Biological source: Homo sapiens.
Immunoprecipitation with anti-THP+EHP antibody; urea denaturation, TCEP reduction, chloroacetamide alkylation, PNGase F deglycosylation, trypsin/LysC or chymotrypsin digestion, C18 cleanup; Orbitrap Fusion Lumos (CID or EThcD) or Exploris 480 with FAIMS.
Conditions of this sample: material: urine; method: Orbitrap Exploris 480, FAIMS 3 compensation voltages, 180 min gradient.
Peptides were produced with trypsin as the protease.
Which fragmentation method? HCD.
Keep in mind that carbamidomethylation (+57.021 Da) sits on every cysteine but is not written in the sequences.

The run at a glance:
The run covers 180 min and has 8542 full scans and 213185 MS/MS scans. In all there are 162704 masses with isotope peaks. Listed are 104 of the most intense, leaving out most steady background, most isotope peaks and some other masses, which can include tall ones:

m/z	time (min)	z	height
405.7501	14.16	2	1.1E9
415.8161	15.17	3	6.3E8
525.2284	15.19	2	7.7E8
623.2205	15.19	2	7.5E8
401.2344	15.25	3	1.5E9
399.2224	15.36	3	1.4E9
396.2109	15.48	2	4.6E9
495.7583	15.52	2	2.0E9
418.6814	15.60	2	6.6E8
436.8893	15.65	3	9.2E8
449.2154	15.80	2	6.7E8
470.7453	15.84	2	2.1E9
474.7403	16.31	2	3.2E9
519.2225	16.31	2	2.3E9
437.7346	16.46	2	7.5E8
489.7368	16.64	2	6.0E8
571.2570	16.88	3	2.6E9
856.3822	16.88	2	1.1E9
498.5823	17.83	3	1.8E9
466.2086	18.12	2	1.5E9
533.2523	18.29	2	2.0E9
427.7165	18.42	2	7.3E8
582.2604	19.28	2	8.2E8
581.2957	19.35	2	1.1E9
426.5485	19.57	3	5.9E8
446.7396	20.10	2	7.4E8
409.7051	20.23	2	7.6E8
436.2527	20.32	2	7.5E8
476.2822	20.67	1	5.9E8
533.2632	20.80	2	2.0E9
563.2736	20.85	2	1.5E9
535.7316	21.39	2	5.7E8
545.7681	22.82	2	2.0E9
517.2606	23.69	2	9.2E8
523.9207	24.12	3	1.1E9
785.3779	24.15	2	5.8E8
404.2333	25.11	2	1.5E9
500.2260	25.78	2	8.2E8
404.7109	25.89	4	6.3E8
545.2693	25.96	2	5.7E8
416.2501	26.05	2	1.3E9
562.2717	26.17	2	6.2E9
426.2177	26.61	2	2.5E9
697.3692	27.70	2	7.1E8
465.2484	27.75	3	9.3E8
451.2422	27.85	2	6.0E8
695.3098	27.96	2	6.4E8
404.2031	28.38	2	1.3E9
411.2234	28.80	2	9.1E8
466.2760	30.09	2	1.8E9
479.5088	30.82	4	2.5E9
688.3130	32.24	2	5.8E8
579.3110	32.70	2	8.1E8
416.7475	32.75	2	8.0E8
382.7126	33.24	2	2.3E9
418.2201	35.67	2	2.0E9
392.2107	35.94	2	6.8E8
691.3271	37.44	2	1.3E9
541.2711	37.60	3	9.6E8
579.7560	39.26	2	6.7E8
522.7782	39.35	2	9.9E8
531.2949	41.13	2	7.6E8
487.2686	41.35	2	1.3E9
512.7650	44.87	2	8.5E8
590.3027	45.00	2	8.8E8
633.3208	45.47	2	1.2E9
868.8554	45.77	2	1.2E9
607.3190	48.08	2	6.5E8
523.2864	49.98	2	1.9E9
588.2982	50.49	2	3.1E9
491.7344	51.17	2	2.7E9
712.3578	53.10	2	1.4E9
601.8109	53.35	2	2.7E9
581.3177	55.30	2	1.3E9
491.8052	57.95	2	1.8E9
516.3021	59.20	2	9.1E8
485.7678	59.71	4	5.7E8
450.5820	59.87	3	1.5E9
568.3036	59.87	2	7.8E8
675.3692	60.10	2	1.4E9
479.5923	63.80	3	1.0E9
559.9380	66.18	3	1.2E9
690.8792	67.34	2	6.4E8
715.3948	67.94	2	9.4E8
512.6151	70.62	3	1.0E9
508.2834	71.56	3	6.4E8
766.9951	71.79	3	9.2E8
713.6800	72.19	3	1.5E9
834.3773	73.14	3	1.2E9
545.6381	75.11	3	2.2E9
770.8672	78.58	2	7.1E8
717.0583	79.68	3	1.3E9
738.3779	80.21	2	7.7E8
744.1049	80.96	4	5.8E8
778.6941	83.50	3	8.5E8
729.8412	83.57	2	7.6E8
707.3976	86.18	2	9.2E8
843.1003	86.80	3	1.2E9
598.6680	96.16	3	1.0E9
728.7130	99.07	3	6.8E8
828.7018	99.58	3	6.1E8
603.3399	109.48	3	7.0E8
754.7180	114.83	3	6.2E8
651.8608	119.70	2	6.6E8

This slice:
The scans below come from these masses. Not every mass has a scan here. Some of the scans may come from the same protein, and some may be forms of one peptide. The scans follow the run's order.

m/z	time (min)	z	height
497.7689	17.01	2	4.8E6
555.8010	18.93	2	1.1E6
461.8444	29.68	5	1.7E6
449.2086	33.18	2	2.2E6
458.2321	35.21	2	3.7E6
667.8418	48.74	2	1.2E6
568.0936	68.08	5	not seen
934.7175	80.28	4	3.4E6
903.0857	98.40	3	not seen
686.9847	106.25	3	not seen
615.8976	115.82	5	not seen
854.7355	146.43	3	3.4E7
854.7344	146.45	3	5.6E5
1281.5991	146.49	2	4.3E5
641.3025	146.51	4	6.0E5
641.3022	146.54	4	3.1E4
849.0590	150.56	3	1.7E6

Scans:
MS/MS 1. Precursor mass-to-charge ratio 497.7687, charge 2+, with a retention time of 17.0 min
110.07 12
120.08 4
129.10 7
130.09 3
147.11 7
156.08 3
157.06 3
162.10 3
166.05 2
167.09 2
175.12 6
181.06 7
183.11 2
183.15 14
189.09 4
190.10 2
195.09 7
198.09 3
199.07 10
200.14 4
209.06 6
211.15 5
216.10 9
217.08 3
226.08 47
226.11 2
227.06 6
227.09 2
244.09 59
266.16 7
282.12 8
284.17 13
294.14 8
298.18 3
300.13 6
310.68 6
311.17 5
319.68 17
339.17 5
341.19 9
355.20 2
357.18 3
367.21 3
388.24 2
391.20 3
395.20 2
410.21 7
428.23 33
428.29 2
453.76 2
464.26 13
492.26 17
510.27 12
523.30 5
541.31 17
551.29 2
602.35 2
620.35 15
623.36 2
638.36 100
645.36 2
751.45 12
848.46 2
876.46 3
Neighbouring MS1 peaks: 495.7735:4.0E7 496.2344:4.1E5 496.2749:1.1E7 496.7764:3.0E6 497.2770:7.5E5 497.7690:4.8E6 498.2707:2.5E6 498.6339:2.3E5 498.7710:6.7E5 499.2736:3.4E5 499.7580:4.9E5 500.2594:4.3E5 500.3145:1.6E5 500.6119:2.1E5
Ions assigned:
147.11: y1 +K
284.17: y2 +H
341.19: y3 +G
428.23: y4 +S
541.31: y5 +I
638.36: y6 +P
319.68: y6²⁺
751.45: y7 +L
244.09: b2 +EN
357.18: b3 +L
129.10: y1-H2O
130.09: y1-NH3
266.16: y2-H2O
410.21: y4-H2O
523.30: y5-H2O
620.35: y6-H2O
310.68: y6-H2O²⁺
311.17: y6-NH3²⁺
848.46: y8-NH3
226.08: b2-H2O
339.17: b3-H2O
216.10: a2
167.09: internal GH-CO
183.15: internal LP-CO
195.09: internal GH
211.15: internal LP
282.12: internal SGH
298.18: internal PIS
395.20: internal ISGH
492.26: internal PISGH
110.07: immonium H
Proposed peptides:
1) ENLPISGHK (99%)
Protein: Filaggrin (FLG, P20930), a common contaminant

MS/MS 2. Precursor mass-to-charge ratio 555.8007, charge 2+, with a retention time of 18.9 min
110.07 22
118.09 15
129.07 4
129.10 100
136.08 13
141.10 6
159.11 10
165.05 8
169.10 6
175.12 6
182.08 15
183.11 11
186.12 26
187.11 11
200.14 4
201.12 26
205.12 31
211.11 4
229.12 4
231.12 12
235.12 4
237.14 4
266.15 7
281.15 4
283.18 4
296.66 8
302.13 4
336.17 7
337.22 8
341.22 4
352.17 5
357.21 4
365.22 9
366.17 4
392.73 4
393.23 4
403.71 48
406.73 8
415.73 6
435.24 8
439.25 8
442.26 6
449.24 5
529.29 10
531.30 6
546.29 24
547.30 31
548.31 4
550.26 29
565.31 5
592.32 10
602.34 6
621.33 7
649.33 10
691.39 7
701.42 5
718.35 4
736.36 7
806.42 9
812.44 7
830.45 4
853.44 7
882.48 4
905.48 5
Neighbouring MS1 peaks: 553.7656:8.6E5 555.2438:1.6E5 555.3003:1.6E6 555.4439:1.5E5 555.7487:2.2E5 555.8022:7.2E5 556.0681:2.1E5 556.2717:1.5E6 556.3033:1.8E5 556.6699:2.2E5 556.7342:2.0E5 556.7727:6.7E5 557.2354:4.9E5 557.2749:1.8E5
Ions assigned:
182.08: y1 +Y
281.15: y2 +V
449.24: y4 +PA
546.29: y5 +P
882.48: y8 +AKH
229.12: b2 +EV
565.31: b5 +AKH
830.45: b8 +PPA
415.73: b8²⁺
211.11: b2-H2O
812.44: b8-H2O
406.73: b8-H2O²⁺
201.12: a2
547.30: precursor-NH3²⁺
365.22: internal PPAV
110.07: immonium H
136.08: immonium Y
Proposed peptides:
1) EVAKHPPAVY (98%)

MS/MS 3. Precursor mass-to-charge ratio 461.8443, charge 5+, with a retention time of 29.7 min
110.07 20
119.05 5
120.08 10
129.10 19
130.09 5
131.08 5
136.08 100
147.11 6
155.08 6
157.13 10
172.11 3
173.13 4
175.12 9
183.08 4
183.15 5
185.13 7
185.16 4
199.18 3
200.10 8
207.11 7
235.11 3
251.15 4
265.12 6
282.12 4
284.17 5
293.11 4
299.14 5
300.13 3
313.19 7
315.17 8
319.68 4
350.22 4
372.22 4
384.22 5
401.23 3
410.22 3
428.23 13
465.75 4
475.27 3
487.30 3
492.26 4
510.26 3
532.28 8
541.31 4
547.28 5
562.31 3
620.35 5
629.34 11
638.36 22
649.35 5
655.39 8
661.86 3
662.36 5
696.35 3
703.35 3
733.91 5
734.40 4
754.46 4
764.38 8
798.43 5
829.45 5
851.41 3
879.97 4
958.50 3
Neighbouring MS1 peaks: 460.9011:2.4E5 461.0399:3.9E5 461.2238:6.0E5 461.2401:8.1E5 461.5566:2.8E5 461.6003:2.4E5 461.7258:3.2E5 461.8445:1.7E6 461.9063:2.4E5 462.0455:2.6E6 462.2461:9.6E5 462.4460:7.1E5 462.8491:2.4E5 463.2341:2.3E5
Relative to scan 1, the neutral mass is about 1310.66 Da heavier. The peaks in common include that scan's y1, y2, y4, y5, y6 and y6²⁺.
Ions assigned:
147.11: y1 +K
284.17: y2 +H
428.23: y4 +SG
541.31: y5 +I
638.36: y6 +P
319.68: y6²⁺
251.15: y7³⁺ +L
733.91: y13²⁺
798.43: y14²⁺ +E
879.97: y15²⁺ +Y
185.13: b2 +LA
313.19: b3 +Q
384.22: b4 +A
547.28: b5 +Y
129.10: y1-H2O
130.09: y1-NH3
410.22: y4-H2O
620.35: y6-H2O
157.13: a2
172.11: internal AQ-CO
200.10: internal AQ
207.11: internal AY-CO
235.11: internal AY
265.12: internal YE-CO
282.12: internal SGH
293.11: internal YE
492.26: internal PISGH
110.07: immonium H
136.08: immonium Y
Proposed peptides:
1) LAQAYYESTRKENLPISGHK (99%)
Protein: Filaggrin (FLG, P20930), a common contaminant

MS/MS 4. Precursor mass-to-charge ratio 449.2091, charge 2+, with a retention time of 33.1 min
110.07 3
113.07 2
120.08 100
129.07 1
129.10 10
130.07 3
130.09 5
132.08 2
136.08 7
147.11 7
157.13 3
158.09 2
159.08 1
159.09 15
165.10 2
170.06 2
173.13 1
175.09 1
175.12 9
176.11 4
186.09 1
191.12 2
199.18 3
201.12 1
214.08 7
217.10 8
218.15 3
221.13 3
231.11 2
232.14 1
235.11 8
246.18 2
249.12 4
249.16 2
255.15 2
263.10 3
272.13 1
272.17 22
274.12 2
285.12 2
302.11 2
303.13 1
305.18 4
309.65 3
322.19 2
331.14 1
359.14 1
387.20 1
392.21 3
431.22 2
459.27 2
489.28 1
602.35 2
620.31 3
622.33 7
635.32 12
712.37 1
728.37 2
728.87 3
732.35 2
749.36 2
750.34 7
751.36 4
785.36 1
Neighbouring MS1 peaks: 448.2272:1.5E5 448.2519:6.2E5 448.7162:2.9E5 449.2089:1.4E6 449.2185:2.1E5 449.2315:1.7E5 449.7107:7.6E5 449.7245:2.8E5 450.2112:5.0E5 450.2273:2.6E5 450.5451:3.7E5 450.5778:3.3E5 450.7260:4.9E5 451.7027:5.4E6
Ions assigned:
147.11: y1 +K
218.15: y2 +A
305.18: y3 +S
392.21: y4 +S
635.32: y6 +WG
750.34: y7 +D
263.10: b2 +FD
129.10: y1-H2O
130.09: y1-NH3
201.12: y2-NH3
431.22: y5-H2O
309.65: y6-NH3²⁺
235.11: a2
159.08: internal SA
274.12: internal DW-CO
302.11: internal DW
303.13: internal GSSA
331.14: internal WGS
359.14: internal DWG
120.08: immonium F
159.09: immonium W
Proposed peptides:
1) FDWGSSAK (99%)
Protein: Lysosomal acid lipase/cholesteryl ester hydrolase (LIPA, P38571)

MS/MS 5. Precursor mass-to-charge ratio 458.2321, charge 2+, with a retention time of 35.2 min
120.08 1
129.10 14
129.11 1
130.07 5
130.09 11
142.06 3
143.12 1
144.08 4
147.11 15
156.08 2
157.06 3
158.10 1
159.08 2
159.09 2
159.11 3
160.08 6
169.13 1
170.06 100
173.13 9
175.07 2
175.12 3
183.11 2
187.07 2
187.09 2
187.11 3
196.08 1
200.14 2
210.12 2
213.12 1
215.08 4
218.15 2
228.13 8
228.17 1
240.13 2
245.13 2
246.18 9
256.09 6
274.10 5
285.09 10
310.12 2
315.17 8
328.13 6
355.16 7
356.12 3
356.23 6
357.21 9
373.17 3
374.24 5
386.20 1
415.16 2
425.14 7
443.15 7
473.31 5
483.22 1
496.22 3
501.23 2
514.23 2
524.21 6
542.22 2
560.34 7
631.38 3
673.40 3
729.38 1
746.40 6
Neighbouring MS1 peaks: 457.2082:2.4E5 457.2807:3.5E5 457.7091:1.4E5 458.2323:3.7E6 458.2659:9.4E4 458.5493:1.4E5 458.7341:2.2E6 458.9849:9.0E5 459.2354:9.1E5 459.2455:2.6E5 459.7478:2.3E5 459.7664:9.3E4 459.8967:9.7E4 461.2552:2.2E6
Ions assigned: none
Proposed peptides: no reliable match

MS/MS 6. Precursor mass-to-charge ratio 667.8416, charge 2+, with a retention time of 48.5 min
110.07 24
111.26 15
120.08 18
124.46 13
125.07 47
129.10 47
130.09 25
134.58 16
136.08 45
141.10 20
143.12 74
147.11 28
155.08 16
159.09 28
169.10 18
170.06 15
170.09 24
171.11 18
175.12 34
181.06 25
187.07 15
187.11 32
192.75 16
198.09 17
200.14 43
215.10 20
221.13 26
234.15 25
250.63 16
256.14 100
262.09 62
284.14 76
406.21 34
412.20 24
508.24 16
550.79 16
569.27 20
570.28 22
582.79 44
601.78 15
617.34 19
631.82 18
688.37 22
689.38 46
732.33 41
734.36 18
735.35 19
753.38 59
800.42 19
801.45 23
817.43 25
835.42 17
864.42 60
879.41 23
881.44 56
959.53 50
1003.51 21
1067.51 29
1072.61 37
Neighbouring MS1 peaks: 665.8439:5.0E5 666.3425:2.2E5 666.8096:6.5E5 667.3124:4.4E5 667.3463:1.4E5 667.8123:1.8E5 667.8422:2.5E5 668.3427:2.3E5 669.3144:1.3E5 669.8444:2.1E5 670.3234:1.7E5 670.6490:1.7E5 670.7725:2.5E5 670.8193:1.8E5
Ions assigned: none
Proposed peptides: not identified

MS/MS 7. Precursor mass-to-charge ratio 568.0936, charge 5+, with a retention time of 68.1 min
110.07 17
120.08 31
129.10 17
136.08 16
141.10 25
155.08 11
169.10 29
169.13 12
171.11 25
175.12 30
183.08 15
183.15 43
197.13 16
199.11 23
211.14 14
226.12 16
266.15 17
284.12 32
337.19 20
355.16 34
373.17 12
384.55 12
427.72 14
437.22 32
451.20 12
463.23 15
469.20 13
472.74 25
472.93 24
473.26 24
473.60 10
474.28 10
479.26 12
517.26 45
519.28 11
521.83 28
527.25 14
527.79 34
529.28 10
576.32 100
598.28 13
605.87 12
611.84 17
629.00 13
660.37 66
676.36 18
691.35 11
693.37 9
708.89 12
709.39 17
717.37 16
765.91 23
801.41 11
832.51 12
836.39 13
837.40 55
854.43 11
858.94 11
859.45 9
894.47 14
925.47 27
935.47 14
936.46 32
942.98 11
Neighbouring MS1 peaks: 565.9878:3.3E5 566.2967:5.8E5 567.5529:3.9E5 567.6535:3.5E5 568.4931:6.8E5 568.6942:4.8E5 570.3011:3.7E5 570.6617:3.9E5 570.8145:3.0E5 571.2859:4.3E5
Ions assigned:
175.12: y1 +R
479.26: y8²⁺
527.79: y9²⁺ +P
576.32: y10²⁺ +P
384.55: y10³⁺
611.84: y11²⁺ +A
660.37: y12²⁺ +P
708.89: y13²⁺ +P
472.93: y13³⁺
765.91: y15²⁺ +GG
858.94: y17²⁺ +GE
894.47: y18²⁺ +A
942.98: y19²⁺ +P
629.00: y19³⁺
676.36: y21³⁺ +AA
373.17: b4
519.28: y9-NH3²⁺
183.08: b2-H2O
284.12: b3-H2O
355.16: b4-H2O
527.25: b6-H2O
598.28: b7-H2O
226.12: internal PAG
266.15: internal APP
337.19: internal APPA
709.39: y13²⁺ iso1
Proposed peptides:
1) (ac)-SATAATAPPAAPAGEGGPPAPPPNLTSNRR (90%)
Protein: Vesicle-associated membrane protein 2 (VAMP2, P63027)

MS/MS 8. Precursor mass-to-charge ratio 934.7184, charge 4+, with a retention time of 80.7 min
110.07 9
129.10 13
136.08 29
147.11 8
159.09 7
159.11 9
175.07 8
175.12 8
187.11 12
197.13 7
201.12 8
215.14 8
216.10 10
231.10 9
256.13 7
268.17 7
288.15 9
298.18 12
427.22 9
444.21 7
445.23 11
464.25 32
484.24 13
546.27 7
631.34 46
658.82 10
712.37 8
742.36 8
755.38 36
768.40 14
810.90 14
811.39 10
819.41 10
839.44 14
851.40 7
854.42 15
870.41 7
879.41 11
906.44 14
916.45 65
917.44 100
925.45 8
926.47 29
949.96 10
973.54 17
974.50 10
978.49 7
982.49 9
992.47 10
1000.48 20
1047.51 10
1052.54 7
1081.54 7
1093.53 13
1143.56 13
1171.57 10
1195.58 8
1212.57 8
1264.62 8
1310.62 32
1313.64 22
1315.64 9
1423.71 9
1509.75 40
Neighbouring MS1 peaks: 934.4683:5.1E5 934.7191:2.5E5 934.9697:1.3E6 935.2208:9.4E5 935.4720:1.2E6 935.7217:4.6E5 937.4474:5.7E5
Ions assigned:
147.11: y1 +K
631.34: y6
768.40: y7 +H
839.44: y8 +A
1052.54: y10 +NV
1212.57: y11 +C
1313.64: y12 +T
1509.75: y14 +PV
755.38: y14²⁺
819.41: y15²⁺ +Q
906.44: y17²⁺ +SS
949.96: y18²⁺ +S
1000.48: y19²⁺ +T
1093.53: y21²⁺ +SV
187.11: b2 +SV
978.49: b9
129.10: y1-H2O
1047.51: b10-H2O
159.11: a2
288.15: internal SLS
298.18: internal PVT
110.07: immonium H
136.08: immonium Y
Proposed peptides:
1) SVRQSSGLYSLSSVVSVTSSSQPVTCNVAHPATNTK (90%)

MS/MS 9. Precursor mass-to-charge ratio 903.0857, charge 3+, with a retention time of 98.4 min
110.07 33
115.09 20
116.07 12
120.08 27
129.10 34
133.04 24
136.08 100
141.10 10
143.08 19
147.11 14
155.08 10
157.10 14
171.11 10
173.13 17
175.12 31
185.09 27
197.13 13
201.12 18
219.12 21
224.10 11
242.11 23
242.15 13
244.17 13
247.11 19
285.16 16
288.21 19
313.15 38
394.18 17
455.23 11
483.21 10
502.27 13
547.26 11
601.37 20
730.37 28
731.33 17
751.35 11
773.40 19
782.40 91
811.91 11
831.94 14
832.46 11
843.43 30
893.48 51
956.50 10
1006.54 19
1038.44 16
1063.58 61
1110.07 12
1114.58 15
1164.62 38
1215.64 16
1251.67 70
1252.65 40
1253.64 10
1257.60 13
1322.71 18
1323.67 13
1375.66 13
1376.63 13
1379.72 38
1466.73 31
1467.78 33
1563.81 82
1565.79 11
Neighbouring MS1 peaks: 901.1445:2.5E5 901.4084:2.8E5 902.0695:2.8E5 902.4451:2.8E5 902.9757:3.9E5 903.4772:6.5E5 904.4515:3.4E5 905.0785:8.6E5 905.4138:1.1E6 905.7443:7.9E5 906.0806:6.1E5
Ions assigned: none
Proposed peptides: none found
Part of the spectrum fits: AAVPSGASTGIYEALELR (2+, m/z 902.98): b2 143.08, y1 175.12, b3 242.15, y2 288.21, y5 601.37, y7 893.48, y9 1063.58, y13 1379.72, y15 1563.81

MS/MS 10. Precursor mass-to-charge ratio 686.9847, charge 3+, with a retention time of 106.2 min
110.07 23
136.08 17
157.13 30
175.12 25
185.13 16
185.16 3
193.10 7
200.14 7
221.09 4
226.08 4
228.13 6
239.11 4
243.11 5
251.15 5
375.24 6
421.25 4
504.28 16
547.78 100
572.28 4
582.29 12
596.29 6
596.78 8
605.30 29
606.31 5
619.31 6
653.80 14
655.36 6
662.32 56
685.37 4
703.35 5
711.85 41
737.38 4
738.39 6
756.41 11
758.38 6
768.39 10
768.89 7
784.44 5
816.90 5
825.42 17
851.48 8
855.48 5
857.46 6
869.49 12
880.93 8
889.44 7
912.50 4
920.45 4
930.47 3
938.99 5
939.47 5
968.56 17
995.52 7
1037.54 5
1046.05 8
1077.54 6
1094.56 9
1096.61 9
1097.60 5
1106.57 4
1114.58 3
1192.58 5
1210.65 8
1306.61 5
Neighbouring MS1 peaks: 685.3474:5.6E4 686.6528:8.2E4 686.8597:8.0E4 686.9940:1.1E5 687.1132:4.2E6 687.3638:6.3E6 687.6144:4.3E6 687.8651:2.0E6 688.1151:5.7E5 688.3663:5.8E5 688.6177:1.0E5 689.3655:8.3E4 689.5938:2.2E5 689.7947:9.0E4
Ions assigned: none
Proposed peptides: not identified

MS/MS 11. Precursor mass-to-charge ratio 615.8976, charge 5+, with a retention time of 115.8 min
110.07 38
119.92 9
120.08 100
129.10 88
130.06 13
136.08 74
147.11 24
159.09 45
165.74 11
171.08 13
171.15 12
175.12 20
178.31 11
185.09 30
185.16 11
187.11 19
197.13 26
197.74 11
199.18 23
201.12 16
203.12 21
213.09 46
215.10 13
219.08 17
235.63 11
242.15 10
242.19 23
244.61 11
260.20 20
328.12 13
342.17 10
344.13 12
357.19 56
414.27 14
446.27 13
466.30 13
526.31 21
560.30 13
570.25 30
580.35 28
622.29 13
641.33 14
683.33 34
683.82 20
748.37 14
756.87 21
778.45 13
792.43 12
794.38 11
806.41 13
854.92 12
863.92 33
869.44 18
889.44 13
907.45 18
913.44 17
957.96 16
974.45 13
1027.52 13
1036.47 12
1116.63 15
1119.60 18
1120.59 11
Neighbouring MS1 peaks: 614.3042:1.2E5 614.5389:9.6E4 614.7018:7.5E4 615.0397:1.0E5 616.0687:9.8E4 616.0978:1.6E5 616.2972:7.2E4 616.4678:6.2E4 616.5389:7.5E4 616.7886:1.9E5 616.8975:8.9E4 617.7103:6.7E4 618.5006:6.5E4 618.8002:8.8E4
Ions assigned:
147.11: y1 +K
526.31: y4 +HNK
641.33: y5 +D
869.44: y7 +DI
1119.60: y9 +HL
560.30: y9²⁺
683.33: y11²⁺ +MD
756.87: y12²⁺ +F
806.41: y13²⁺ +V
863.92: y14²⁺ +D
913.44: y15²⁺ +V
1036.47: y17²⁺ +DM
466.30: b4
580.35: b5 +N
792.43: b7 +PD
907.45: b8 +D
129.10: y1-H2O
854.92: y14-H2O²⁺
889.44: b8-H2O
197.13: a2
328.12: internal PDD
344.13: internal PDM
110.07: immonium H
120.08: immonium F
Proposed peptides:
1) (pyro)-QILKNPDDPDMVDVFMDHLDIDHNKK (99%)
Protein: Filaggrin (FLG, P20930), a common contaminant

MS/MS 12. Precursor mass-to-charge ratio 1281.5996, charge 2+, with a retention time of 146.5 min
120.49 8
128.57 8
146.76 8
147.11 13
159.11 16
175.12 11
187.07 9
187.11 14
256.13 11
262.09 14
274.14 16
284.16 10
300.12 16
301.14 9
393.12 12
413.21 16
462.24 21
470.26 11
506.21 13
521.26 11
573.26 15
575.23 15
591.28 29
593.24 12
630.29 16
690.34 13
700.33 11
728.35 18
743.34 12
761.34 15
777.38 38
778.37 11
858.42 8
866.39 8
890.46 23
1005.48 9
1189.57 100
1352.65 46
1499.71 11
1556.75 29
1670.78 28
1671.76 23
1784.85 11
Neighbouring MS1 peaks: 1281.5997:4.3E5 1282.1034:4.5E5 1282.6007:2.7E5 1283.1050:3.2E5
Ions assigned:
147.11: y1 +K
462.24: y3 +WE
591.28: y4 +E
690.34: y5 +V
777.38: y6 +S
890.46: y7 +I
1005.48: y8 +D
1189.57: y10 +PS
1352.65: y11 +Y
1499.71: y12 +F
1556.75: y13 +G
1670.78: y14 +N
187.11: b2 +SV
274.14: b3 +S
573.26: y4-H2O
256.13: b3-H2O
470.26: b5-H2O
630.29: b6-H2O
761.34: b7-H2O
159.11: a2
262.09: internal TC
300.12: internal PSD
413.21: internal PSDI
506.21: internal LTCM
Proposed peptides:
1) SVSLTCMINGFYPSDISVEWEK (99%)

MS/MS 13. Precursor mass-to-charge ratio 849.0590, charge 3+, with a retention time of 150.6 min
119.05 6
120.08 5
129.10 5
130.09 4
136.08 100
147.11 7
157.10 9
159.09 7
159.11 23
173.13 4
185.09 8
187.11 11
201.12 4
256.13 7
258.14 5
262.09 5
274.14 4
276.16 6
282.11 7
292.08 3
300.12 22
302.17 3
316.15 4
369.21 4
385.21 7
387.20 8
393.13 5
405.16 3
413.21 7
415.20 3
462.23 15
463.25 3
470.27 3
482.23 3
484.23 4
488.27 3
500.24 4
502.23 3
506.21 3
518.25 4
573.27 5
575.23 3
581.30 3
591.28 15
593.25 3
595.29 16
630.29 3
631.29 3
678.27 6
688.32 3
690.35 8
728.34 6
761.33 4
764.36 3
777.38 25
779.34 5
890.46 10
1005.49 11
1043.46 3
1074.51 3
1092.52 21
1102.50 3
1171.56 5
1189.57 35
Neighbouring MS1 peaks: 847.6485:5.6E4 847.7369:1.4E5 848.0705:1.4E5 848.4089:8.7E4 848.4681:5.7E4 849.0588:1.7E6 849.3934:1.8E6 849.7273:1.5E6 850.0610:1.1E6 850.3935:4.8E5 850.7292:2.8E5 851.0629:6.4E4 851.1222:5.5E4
Relative to scan 12, this peptide measures about 17.03 Da lighter. Recurring here: that scan's y1, y3, y4, y5, y6, y7, y8 and y10.
Ions assigned:
147.11: y1 +K
276.16: y2 +E
462.23: y3 +W
591.28: y4 +E
690.35: y5 +V
777.38: y6 +S
890.46: y7 +I
1005.49: y8 +D
1092.52: y9 +S
1189.57: y10 +P
595.29: y10²⁺
187.11: b2 +SV
274.14: b3 +S
488.27: b5 +LT
779.34: b7 +CM
129.10: y1-H2O
130.09: y1-NH3
258.14: y2-H2O
573.27: y4-H2O
1074.51: y9-H2O
1171.56: y10-H2O
256.13: b3-H2O
369.21: b4-H2O
630.29: b6-H2O
761.33: b7-H2O
159.11: a2
157.10: internal PS-CO
173.13: internal SL-CO
185.09: internal PS
201.12: internal SL
262.09: internal TC
282.11: internal PSD-H2O
292.08: internal CM
300.12: internal PSD
302.17: internal SLT
316.15: internal SDI
393.13: internal TCM
405.16: internal CMI
413.21: internal PSDI
415.20: internal VEW
500.24: internal PSDIS
502.23: internal SVEW
120.08: immonium F
136.08: immonium Y
159.09: immonium W
Proposed peptides:
1) SVSLTCMIN(-nh3)GFYPSDISVEWEK (70%)

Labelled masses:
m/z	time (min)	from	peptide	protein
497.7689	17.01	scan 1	ENLPISGHK	FLG, a contaminant
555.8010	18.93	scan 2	EVAKHPPAVY	-
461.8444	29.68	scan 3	LAQAYYESTRKENLPISGHK	FLG, a contaminant
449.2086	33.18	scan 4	FDWGSSAK	LIPA
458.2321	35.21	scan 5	unassigned	-
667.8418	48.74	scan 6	unassigned	-
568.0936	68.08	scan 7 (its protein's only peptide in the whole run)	(ac)-SATAATAPPAAPAGEGGPPAPPPNLTSNRR	VAMP2 (rests on one peptide)
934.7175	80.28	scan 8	SVRQSSGLYSLSSVVSVTSSSQPVTCNVAHPATNTK	-
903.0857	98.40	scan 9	unassigned	-
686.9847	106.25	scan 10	unassigned	-
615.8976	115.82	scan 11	(pyro)-QILKNPDDPDMVDVFMDHLDIDHNKK	FLG, a contaminant
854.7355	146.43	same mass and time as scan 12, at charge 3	SVSLTCMINGFYPSDISVEWEK	-
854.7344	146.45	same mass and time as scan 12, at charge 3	SVSLTCMINGFYPSDISVEWEK	-
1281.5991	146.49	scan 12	SVSLTCMINGFYPSDISVEWEK	-
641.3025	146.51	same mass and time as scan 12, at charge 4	SVSLTCMINGFYPSDISVEWEK	-
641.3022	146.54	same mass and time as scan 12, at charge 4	SVSLTCMINGFYPSDISVEWEK	-
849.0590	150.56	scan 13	SVSLTCMIN(-nh3)GFYPSDISVEWEK (uncertain)	-

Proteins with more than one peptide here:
- Scans 1, 3 and 11: 3 peptides of Filaggrin (FLG, P20930), a common contaminant. These scans cover residues 43-68 and 81-100 of its 4061 residues.